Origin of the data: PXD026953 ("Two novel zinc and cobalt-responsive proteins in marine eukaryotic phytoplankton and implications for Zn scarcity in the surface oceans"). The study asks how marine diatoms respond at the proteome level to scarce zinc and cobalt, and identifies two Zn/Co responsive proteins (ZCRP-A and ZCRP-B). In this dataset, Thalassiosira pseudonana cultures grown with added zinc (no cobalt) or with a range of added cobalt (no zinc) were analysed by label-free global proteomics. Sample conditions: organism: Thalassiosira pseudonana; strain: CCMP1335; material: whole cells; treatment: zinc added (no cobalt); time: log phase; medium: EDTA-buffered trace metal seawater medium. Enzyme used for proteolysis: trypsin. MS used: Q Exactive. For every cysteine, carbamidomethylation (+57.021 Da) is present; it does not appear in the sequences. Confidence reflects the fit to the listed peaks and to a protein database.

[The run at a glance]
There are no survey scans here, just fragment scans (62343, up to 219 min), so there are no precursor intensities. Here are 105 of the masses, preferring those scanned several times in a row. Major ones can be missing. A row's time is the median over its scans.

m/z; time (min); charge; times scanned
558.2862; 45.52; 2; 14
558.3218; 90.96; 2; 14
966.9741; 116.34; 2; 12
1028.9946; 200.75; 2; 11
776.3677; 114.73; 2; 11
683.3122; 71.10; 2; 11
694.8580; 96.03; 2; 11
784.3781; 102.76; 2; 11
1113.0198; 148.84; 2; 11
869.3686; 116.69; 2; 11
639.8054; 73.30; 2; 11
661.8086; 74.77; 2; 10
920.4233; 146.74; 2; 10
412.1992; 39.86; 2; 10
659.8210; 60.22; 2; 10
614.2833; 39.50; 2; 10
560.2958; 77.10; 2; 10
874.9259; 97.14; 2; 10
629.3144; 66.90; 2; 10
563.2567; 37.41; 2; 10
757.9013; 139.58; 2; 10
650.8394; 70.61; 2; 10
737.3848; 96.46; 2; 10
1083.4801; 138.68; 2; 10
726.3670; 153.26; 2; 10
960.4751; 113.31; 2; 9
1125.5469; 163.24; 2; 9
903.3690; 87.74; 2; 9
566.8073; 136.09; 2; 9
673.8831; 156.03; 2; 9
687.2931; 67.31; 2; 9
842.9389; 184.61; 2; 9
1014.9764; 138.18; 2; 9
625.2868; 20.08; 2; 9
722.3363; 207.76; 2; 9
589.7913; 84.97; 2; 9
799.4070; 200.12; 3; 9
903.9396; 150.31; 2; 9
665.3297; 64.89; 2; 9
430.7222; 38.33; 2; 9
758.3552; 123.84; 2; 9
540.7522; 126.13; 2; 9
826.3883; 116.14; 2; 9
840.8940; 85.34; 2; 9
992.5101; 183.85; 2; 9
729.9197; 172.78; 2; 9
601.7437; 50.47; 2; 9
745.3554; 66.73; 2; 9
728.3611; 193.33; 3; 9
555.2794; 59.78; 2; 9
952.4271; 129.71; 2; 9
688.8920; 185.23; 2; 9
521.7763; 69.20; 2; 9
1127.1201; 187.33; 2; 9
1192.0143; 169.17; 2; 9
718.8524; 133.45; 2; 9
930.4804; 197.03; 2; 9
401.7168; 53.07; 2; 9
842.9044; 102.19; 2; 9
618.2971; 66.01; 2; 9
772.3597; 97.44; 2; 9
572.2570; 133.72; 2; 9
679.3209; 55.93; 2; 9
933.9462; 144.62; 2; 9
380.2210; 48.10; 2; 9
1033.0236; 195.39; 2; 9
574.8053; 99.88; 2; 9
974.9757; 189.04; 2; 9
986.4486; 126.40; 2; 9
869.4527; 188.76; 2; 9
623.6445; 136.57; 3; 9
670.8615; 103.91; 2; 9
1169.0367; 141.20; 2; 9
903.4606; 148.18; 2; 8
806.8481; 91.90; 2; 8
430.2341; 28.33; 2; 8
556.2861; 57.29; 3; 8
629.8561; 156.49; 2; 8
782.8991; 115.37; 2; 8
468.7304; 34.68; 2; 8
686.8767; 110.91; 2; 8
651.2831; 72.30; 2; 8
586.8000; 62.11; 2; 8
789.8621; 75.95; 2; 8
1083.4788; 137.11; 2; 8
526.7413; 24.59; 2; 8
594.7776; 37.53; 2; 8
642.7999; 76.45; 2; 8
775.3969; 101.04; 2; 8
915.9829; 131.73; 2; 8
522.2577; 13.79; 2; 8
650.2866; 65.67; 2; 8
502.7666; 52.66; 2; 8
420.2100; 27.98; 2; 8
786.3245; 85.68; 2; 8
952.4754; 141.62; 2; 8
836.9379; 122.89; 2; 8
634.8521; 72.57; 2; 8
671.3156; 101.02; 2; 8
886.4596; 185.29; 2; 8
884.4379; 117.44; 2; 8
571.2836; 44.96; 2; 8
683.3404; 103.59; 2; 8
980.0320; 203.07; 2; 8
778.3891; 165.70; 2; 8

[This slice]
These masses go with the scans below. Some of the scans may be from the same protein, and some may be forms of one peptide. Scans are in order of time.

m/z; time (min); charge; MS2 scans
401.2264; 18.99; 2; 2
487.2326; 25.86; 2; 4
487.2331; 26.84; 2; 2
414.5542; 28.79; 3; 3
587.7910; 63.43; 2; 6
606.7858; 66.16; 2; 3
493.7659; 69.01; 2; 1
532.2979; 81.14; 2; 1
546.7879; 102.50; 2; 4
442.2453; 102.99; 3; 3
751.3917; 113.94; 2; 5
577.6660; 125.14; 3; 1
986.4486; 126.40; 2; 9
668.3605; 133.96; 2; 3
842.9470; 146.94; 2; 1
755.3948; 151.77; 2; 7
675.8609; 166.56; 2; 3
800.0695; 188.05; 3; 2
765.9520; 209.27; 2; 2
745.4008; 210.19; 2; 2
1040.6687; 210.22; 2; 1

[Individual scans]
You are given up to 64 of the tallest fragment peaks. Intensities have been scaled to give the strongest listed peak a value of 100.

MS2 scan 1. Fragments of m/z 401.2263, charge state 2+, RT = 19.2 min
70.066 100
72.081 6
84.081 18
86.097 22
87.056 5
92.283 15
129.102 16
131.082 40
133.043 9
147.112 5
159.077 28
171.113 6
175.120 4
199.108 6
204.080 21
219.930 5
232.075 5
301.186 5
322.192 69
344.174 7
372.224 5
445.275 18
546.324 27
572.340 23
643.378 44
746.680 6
Marked peaks: no assignments
Shortlist: unassigned

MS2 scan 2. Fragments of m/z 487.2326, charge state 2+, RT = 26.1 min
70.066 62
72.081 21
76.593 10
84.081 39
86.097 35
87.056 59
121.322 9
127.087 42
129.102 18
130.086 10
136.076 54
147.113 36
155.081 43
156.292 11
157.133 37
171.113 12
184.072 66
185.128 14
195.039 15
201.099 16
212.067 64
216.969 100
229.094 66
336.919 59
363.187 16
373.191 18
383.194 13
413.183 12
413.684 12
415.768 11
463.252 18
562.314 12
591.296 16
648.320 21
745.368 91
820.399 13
Marked peaks: 147.113 -> y1 +K, 363.187 -> y3 +TD, 591.296 -> y5 +LD, 648.320 -> y6 +G, 745.368 -> y7 +P, 373.191 -> y7++, 229.094 -> b2 +NN, 129.102 -> y1-H2O, 130.086 -> y1-NH3, 212.067 -> b2-NH3, 87.056 -> a1, 201.099 -> a2, 127.087 -> internal-PG-CO, 155.081 -> internal-PG, 171.113 -> internal-GL, 383.194 -> internal-PGLD, 70.066 -> immonium P, 84.081 -> immonium K-NH3, 86.097 -> immonium L/I
Shortlist:
1. NNPGLDTDK - high, 99%

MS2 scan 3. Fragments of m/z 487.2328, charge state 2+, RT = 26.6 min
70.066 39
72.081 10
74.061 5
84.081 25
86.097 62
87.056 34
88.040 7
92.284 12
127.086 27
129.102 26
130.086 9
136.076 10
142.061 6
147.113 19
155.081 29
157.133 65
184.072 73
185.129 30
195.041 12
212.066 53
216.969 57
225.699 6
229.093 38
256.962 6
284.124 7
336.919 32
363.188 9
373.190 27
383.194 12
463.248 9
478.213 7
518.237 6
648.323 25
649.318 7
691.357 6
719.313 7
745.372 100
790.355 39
Same precursor as scan 2. Shared peaks include scan 2's b2, y1, y3, y6, y7 and y7++.
Marked peaks: 147.113 -> y1 +K, 363.188 -> y3 +TD, 478.213 -> y4 +D, 648.323 -> y6 +GL, 745.372 -> y7 +P, 373.190 -> y7++, 229.093 -> b2 +NN, 129.102 -> y1-H2O, 130.086 -> y1-NH3, 212.066 -> b2-NH3, 87.056 -> a1, 127.086 -> internal-PG-CO, 155.081 -> internal-PG, 383.194 -> internal-PGLD, 70.066 -> immonium P, 74.061 -> immonium T, 84.081 -> immonium K-NH3, 86.097 -> immonium L/I, 88.040 -> immonium D
Shortlist:
1. NNPGLDTDK - high, 99%

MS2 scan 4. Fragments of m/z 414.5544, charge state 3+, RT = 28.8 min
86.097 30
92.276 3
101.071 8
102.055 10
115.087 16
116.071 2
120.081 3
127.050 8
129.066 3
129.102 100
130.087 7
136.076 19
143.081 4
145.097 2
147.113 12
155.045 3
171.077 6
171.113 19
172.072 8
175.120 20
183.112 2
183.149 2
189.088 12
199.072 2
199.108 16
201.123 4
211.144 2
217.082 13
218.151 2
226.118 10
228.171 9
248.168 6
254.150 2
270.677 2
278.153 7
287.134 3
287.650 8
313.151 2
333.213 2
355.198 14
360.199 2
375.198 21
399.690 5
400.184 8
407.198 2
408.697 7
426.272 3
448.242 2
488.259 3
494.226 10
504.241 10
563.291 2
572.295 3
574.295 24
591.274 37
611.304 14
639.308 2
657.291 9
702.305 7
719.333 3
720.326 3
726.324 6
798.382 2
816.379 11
Marked peaks: 175.120 -> y1 +R, 375.198 -> y3 +AE, 504.241 -> y4 +E, 591.274 -> y5 +S, 719.333 -> y6 +Q, 816.379 -> y7 +P, 408.697 -> y7++, 228.171 -> b2 +VK, 426.272 -> b4 +PT, 287.134 -> y2-NH3, 702.305 -> y6-NH3, 798.382 -> y7-H2O, 399.690 -> y7-H2O++, 400.184 -> y7-NH3++, 211.144 -> b2-NH3, 313.151 -> internal-PQS, 101.071 -> immonium Q, 102.055 -> immonium E
Shortlist:
1. VKPTPQSEAER - high, 99%

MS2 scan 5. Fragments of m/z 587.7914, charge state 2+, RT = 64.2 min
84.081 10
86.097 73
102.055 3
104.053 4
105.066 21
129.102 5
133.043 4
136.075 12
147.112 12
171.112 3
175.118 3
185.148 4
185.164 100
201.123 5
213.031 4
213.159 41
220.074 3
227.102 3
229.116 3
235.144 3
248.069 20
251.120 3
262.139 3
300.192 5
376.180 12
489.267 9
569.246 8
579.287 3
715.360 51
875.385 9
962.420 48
Marked peaks: 147.112 -> y1 +K, 262.139 -> y2 +D, 376.180 -> y3 +N, 489.267 -> y4 +I, 715.360 -> y6 +PE, 875.385 -> y7 +C, 962.420 -> y8 +S, 213.159 -> b2 +LV, 300.192 -> b3 +S, 129.102 -> y1-H2O, 185.164 -> a2, 579.287 -> precursor-NH3++, 220.074 -> internal-SC-CO, 227.102 -> internal-PE, 248.069 -> internal-SC, 84.081 -> immonium K-NH3, 86.097 -> immonium L/I, 102.055 -> immonium E, 133.043 -> immonium C(cam)
Shortlist:
1. LVSCPEINDK - high, 99%

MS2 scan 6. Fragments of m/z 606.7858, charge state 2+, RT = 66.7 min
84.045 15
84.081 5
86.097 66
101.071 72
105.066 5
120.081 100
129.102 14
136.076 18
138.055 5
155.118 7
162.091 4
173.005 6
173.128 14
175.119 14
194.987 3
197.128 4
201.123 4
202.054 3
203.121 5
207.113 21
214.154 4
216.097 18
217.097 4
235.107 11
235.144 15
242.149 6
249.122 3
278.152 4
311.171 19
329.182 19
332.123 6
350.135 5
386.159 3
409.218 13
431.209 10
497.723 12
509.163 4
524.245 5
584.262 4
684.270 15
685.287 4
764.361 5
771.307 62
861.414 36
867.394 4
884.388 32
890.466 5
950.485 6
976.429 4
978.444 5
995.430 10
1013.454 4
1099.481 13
Marked peaks: 175.119 -> y1 +R, 409.218 -> y3 +AY, 524.245 -> y4 +D, 684.270 -> y5 +C, 771.307 -> y6 +S, 386.159 -> y6++, 884.388 -> y7 +I, 1099.481 -> y9 +SQ, 201.123 -> b2 +LS, 329.182 -> b3 +Q, 995.430 -> y8-NH3, 497.723 -> y8-H2O++, 311.171 -> b3-H2O, 173.128 -> a2, 207.113 -> internal-AY-CO, 214.154 -> internal-QI-CO, 216.097 -> internal-SQ, 235.107 -> internal-AY, 242.149 -> internal-QI, 350.135 -> internal-DAY, 84.045 -> immonium Q-NH3, 86.097 -> immonium L/I, 101.071 -> immonium Q, 136.076 -> immonium Y
Shortlist:
1. LSQISCDAYR - high, 99%

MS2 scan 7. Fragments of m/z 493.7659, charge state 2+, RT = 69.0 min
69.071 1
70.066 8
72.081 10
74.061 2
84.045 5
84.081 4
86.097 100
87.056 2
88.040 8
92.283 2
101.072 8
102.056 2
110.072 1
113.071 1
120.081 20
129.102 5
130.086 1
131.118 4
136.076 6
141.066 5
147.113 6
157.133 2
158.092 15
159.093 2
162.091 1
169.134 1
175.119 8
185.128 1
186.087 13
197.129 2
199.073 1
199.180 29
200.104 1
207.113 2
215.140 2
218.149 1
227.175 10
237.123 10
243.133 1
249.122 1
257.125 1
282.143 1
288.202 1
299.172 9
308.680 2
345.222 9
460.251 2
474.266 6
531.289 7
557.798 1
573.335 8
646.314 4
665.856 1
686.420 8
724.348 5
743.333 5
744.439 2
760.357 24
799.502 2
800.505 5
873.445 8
Marked peaks: 175.119 -> y1 +R, 288.202 -> y2 +L, 345.222 -> y3 +G, 460.251 -> y4 +D, 531.289 -> y5 +A, 646.314 -> y6 +D, 760.357 -> y7 +N, 873.445 -> y8 +L, 227.175 -> b2 +IL, 158.092 -> y1-NH3, 743.333 -> y7-NH3, 199.180 -> a2, 86.097 -> immonium L/I, 87.056 -> immonium N, 88.040 -> immonium D
Shortlist:
1. ILNDADGLR - high, 99%
Further peaks fit a co-eluting peptide: NALLVANAAK (2+, m/z 492.80): 147.113 -> y1, 186.087 -> b2, 218.149 -> y2, 299.172 -> b3, 474.266 -> y5, 573.335 -> y6, 686.420 -> y7, 799.502 -> y8

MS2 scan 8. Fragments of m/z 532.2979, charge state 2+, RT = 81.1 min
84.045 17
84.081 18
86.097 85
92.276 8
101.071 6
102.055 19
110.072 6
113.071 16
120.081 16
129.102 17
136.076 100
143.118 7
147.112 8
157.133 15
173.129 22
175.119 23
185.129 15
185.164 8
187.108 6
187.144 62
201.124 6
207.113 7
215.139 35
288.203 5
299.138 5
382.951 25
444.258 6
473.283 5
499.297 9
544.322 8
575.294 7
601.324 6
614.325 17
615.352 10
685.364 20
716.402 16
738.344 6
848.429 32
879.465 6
Marked peaks: 175.119 -> y1 +R, 288.203 -> y2 +L, 473.283 -> y4 +GQ, 544.322 -> y5 +A, 615.352 -> y6 +A, 716.402 -> y7 +T, 879.465 -> y8 +Y, 185.129 -> b2 +AL, 157.133 -> a2, 84.045 -> immonium Q-NH3, 86.097 -> immonium L/I, 101.071 -> immonium Q, 136.076 -> immonium Y
Shortlist:
1. ALYTAAGQLR - high, 99%

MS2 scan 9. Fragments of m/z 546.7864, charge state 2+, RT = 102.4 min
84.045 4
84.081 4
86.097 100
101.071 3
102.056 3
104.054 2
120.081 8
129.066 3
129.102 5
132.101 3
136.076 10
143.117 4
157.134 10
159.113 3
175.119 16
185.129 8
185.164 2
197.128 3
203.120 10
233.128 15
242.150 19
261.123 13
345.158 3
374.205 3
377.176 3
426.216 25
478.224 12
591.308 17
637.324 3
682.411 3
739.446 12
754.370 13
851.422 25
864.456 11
Marked peaks: 175.119 -> y1 +R, 377.176 -> y3 +SD, 478.224 -> y4 +T, 591.308 -> y5 +L, 754.370 -> y6 +Y, 851.422 -> y7 +P, 426.216 -> y7++, 129.066 -> b2 +AG, 242.150 -> b3 +L, 101.071 -> a2, 233.128 -> internal-PY-CO, 261.123 -> internal-PY, 374.205 -> internal-LPY, 86.097 -> immonium L/I, 136.076 -> immonium Y
Shortlist:
1. AGLPYLTSDR - high, 99%

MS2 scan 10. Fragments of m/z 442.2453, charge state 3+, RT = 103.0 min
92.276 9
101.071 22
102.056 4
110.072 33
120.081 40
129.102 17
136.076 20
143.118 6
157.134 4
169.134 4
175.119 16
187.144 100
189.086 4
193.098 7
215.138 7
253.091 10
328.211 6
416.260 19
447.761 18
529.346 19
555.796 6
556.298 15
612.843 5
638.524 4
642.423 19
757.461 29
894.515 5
Marked peaks: 175.119 -> y1 +R, 416.260 -> y3 +LQ, 529.346 -> y4 +L, 642.423 -> y5 +I, 757.461 -> y6 +D, 894.515 -> y7 +H, 447.761 -> y7++, 555.796 -> y9++ +SE, 215.138 -> b2 +TL, 187.144 -> a2, 253.091 -> internal-HD, 101.071 -> immonium Q, 102.056 -> immonium E, 110.072 -> immonium H
Shortlist:
1. TLSEHDILLQR - high, 99%

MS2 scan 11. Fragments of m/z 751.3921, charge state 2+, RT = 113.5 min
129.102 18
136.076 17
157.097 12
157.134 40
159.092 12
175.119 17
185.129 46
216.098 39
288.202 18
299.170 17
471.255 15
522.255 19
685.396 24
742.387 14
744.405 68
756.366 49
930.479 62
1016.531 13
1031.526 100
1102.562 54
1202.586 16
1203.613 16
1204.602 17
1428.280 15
Marked peaks: 175.119 -> y1 +R, 288.202 -> y2 +L, 744.405 -> y6, 930.479 -> y7 +W, 1031.526 -> y8 +T, 1102.562 -> y9 +A, 1203.613 -> y10 +T, 185.129 -> b2 +LA, 299.170 -> b3 +N, 471.255 -> b5 +TA, 157.134 -> a2, 742.387 -> precursor-H2O++, 216.098 -> internal-NT, 159.092 -> immonium W
Shortlist:
1. LANTATWAQQELR - high, 99%

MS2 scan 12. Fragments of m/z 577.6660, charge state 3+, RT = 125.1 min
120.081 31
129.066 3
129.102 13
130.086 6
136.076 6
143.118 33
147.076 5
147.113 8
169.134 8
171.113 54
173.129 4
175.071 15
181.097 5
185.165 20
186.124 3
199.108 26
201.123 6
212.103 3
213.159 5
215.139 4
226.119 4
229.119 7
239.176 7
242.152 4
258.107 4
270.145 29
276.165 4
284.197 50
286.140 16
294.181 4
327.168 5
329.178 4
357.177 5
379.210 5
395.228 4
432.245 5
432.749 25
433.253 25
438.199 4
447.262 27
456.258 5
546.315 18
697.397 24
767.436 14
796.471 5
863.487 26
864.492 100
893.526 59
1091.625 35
Marked peaks: 147.113 -> y1 +K, 456.258 -> y4 +HAT, 697.397 -> y7 +GAL, 796.471 -> y8 +V, 893.526 -> y9 +P, 447.262 -> y9++, 546.315 -> y11++ +PT, 171.113 -> b2 +GL, 284.197 -> b3 +L, 1091.625 -> b12, 129.102 -> y1-H2O, 130.086 -> y1-NH3, 276.165 -> y5-H2O++, 143.118 -> a2, 129.066 -> internal-GA, 181.097 -> internal-PT-H2O, 185.165 -> internal-LV-CO, 199.108 -> internal-PT, 201.123 -> internal-VE-CO, 213.159 -> internal-LV, 226.119 -> internal-GAP, 229.119 -> internal-VE, 242.152 -> internal-GAL, 258.107 -> internal-EGA, 270.145 -> internal-APT, 286.140 -> internal-VEG, 327.168 -> internal-GAPT, 357.177 -> internal-VEGA, 379.210 -> internal-GALH, 395.228 -> internal-PTPV
Shortlist:
1. GLLVEGAPTPVGALHATK - high, 99%

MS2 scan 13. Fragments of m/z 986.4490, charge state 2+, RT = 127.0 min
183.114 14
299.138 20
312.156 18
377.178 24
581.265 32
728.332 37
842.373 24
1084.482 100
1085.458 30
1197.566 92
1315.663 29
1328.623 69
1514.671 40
Marked peaks: 377.178 -> y3 +SDR, 581.265 -> y5 +GF, 728.332 -> y6 +F, 842.373 -> y7 +N, 1084.482 -> y9 +NQ, 1197.566 -> y10 +I, 1328.623 -> y11 +M, 1514.671 -> y13 +GE, 183.114 -> b2-H2O, 312.156 -> b3-H2O
Shortlist:
1. VTEQGEMINQNFGFSDR - high, 99%

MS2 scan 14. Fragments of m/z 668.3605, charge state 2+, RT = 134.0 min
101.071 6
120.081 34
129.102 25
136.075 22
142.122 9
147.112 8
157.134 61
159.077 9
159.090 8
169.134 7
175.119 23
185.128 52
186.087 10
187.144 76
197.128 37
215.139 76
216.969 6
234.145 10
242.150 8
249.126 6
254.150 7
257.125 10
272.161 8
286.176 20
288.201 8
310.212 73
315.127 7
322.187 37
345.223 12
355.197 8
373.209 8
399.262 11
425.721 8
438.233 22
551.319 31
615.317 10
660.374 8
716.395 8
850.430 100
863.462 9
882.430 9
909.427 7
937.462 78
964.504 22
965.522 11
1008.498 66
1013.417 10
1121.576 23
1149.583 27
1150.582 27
Marked peaks: 147.112 -> y1 +K, 234.145 -> y2 +S, 438.233 -> y4 +GF, 551.319 -> y5 +L, 850.430 -> y8 +PSD, 425.721 -> y8++, 937.462 -> y9 +S, 1008.498 -> y10 +A, 1121.576 -> y11 +I, 215.139 -> b2 +LT, 399.262 -> b4 +IA, 129.102 -> y1-H2O, 197.128 -> b2-H2O, 310.212 -> b3-H2O, 187.144 -> a2, 157.134 -> internal-IA-CO, 159.077 -> internal-AS, 185.128 -> internal-IA, 254.150 -> internal-IAS-H2O, 272.161 -> internal-IAS, 286.176 -> internal-TIA, 373.209 -> internal-TIAS, 120.081 -> immonium F
Shortlist:
1. LTIASPSDLGFSK - high, 99%

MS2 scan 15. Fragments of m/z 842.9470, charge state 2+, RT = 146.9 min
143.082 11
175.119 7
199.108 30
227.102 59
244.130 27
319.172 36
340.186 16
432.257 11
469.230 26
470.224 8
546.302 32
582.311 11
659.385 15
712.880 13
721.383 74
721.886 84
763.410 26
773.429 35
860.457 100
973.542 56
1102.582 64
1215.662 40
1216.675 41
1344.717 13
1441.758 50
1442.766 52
Marked peaks: 175.119 -> y1 +R, 319.172 -> y3 +GS, 432.257 -> y4 +I, 546.302 -> y5 +N, 659.385 -> y6 +L, 773.429 -> y7 +N, 860.457 -> y8 +S, 973.542 -> y9 +L, 1102.582 -> y10 +E, 1215.662 -> y11 +L, 1344.717 -> y12 +E, 1441.758 -> y13 +P, 721.383 -> y13++, 143.082 -> b2 +AA, 244.130 -> b3 +T, 470.224 -> b5 +PE, 712.880 -> y13-NH3++, 199.108 -> internal-TP, 227.102 -> internal-PE, 340.186 -> internal-PEL, 469.230 -> internal-PELE, 582.311 -> internal-PELEL, 721.886 -> y13++ iso1, 1216.675 -> y11 iso1, 1442.766 -> y13 iso1
Shortlist:
1. AATPELELSNLNIGSR - high, 99%

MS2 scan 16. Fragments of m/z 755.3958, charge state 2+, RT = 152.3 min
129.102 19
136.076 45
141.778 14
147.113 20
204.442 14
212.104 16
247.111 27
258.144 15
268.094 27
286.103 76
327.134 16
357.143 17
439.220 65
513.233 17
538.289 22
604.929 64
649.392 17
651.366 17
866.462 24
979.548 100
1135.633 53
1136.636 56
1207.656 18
Marked peaks: 147.113 -> y1 +K, 439.220 -> y3 +YE, 538.289 -> y4 +V, 651.366 -> y5 +L, 866.462 -> y7 +SQ, 979.548 -> y8 +L, 1135.633 -> y10 +GV, 129.102 -> y1-H2O, 258.144 -> y2-H2O, 286.103 -> b3-H2O, 357.143 -> b4-H2O, 513.233 -> b6-H2O, 136.076 -> immonium Y, 1136.636 -> y10 iso1
Shortlist:
1. DSTAGVLSQLVYEK - high, 99%

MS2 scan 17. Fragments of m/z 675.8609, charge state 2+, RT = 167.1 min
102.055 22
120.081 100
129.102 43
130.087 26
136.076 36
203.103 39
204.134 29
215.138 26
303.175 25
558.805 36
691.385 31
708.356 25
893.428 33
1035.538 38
Marked peaks: 708.356 -> y6, 1035.538 -> y9 +DLV, 203.103 -> b2 +TT, 129.102 -> y1-H2O, 130.087 -> y1-NH3, 102.055 -> immonium E
Shortlist:
1. TTIDLVEMTLSK - fairly high, 90%

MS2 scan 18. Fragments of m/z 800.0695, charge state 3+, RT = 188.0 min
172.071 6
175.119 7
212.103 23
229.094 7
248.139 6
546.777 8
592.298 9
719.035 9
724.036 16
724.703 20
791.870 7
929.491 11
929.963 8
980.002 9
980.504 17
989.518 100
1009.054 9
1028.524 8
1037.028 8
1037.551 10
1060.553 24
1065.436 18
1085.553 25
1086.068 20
Marked peaks: 175.119 -> y1 +R, 989.518 -> y9, 1060.553 -> y10 +A, 929.491 -> y17++, 980.002 -> y18++ +T, 1037.028 -> y19++ +N, 1085.553 -> y20++ +P, 724.036 -> y20+++, 229.094 -> b3 +GGN, 1028.524 -> y19-NH3++, 172.071 -> internal-GN, 212.103 -> internal-NP, 980.504 -> y18++ iso1
Shortlist:
1. GGNPNTFEAILSHAPGTINGQFR - fairly high, 90%

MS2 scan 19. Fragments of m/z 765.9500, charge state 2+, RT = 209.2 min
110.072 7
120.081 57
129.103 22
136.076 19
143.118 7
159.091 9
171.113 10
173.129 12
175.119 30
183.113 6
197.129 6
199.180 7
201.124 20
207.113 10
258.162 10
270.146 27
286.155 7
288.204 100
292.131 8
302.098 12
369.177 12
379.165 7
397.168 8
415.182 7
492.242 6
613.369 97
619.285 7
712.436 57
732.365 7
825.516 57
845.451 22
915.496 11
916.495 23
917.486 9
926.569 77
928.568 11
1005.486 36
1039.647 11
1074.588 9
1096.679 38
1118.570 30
Marked peaks: 175.119 -> y1 +R, 288.204 -> y2 +I, 613.369 -> y5 +PLD, 712.436 -> y6 +V, 825.516 -> y7 +L, 926.569 -> y8 +T, 1039.647 -> y9 +L, 1096.679 -> y10 +G, 201.124 -> b2 +LS, 492.242 -> b5 +SFG, 183.113 -> b2-H2O, 270.146 -> b3-H2O, 173.129 -> a2, 143.118 -> internal-GL-CO, 171.113 -> internal-GL, 197.129 -> internal-VP, 292.131 -> internal-SFG, 379.165 -> internal-SSFG, 120.081 -> immonium F
Shortlist:
1. LSSFGLTLVPLDIR - high, 99%

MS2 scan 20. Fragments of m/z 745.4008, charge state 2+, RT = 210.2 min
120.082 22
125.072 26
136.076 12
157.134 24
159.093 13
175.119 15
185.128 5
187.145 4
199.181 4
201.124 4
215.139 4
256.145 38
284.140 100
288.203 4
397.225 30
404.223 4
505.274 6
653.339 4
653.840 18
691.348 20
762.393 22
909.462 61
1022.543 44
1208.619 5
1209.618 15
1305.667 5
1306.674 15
Marked peaks: 175.119 -> y1 +R, 404.223 -> y3 +QT, 505.274 -> y4 +T, 691.348 -> y5 +W, 762.393 -> y6 +A, 909.462 -> y7 +F, 1022.543 -> y8 +I, 1208.619 -> y9 +W, 1305.667 -> y10 +P, 653.339 -> y10++, 185.128 -> b2 +AI, 157.134 -> a2, 256.145 -> internal-PW-CO, 284.140 -> internal-PW, 397.225 -> internal-IPW, 120.082 -> immonium F, 159.093 -> immonium W
Shortlist:
1. AIPWIFAWTQTR - high, 99%

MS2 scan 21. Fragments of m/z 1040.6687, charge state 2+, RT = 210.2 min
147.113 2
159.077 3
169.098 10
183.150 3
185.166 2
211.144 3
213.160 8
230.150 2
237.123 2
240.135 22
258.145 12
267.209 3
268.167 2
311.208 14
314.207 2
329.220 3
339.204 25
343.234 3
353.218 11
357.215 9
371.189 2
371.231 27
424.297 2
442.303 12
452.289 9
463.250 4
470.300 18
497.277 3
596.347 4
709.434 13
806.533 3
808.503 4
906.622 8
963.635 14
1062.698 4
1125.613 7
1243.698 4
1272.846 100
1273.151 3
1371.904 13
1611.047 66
Marked peaks: 906.622 -> y8, 963.635 -> y9 +G, 1062.698 -> y10 +V, 1272.846 -> y12 +PI, 1371.904 -> y13 +V, 1611.047 -> y16 +PAA, 213.160 -> b2 +IV, 314.207 -> b3 +T, 371.231 -> b4 +G, 470.300 -> b5 +V, 709.434 -> b8 +PAA, 808.503 -> b9 +V, 353.218 -> b4-H2O, 452.289 -> b5-H2O, 185.166 -> a2, 343.234 -> a4, 442.303 -> a5, 159.077 -> internal-TG, 169.098 -> internal-PA, 183.150 -> internal-PI-CO, 211.144 -> internal-PI, 240.135 -> internal-PAA, 258.145 -> internal-VTG, 268.167 -> internal-VPA, 339.204 -> internal-VPAA, 357.215 -> internal-VTGV
Shortlist:
1. IVTGVPAAVPIVGPPLVLVLR - fairly high, 90%

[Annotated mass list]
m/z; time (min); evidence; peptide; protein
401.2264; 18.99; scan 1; unassigned; -
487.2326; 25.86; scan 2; NNPGLDTDK; PEPC2
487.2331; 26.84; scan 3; NNPGLDTDK; PEPC2
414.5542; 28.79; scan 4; VKPTPQSEAER; PEPC2
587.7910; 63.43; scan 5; LVSCPEINDK; ACS1
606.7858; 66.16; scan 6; LSQISCDAYR; PEPC2
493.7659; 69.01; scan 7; ILNDADGLR; PEPC2
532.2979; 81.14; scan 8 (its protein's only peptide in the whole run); ALYTAAGQLR; ATP-grasp domain-containing protein (B8BWX4) (rests on one peptide)
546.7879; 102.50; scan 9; AGLPYLTSDR; ACS1
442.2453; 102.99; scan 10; TLSEHDILLQR; PEPC2
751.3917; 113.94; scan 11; LANTATWAQQELR; PEPC2
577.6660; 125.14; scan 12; GLLVEGAPTPVGALHATK; PEPC2
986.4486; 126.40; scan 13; VTEQGEMINQNFGFSDR; PEPC2
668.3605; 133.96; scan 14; LTIASPSDLGFSK; RL22
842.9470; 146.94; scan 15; AATPELELSNLNIGSR; PEPC2
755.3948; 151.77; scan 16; DSTAGVLSQLVYEK; PEPC2
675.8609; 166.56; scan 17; TTIDLVEMTLSK; PEPC2
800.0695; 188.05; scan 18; GGNPNTFEAILSHAPGTINGQFR; PEPC2
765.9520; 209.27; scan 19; LSSFGLTLVPLDIR; PEPC2
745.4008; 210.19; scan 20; AIPWIFAWTQTR; PEPC2
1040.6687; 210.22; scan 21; IVTGVPAAVPIVGPPLVLVLR; petB

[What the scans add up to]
- Scans 2, 3, 4, 6, 7, 10, 11, 12, 13, 15, 16, 17, 18, 19 and 20: 14 peptides of phosphoenolpyruvate carboxylase (PEPC2, W8VLS4, Thalassiosira pseudonana). These scans cover residues 203-220, 222-235, 277-285, 316-326, 453-465, 471-479, 527-540, 741-780, 814-823, 838-853, 868-879, 916-927 and 972-982 of its 1036 residues.
- Scans 5 and 9: 2 peptides of Long-chain-fatty-acid--CoA ligase (ACS1, B8BRF3, Thalassiosira pseudonana). These scans cover residues 341-360 of its 552 residues.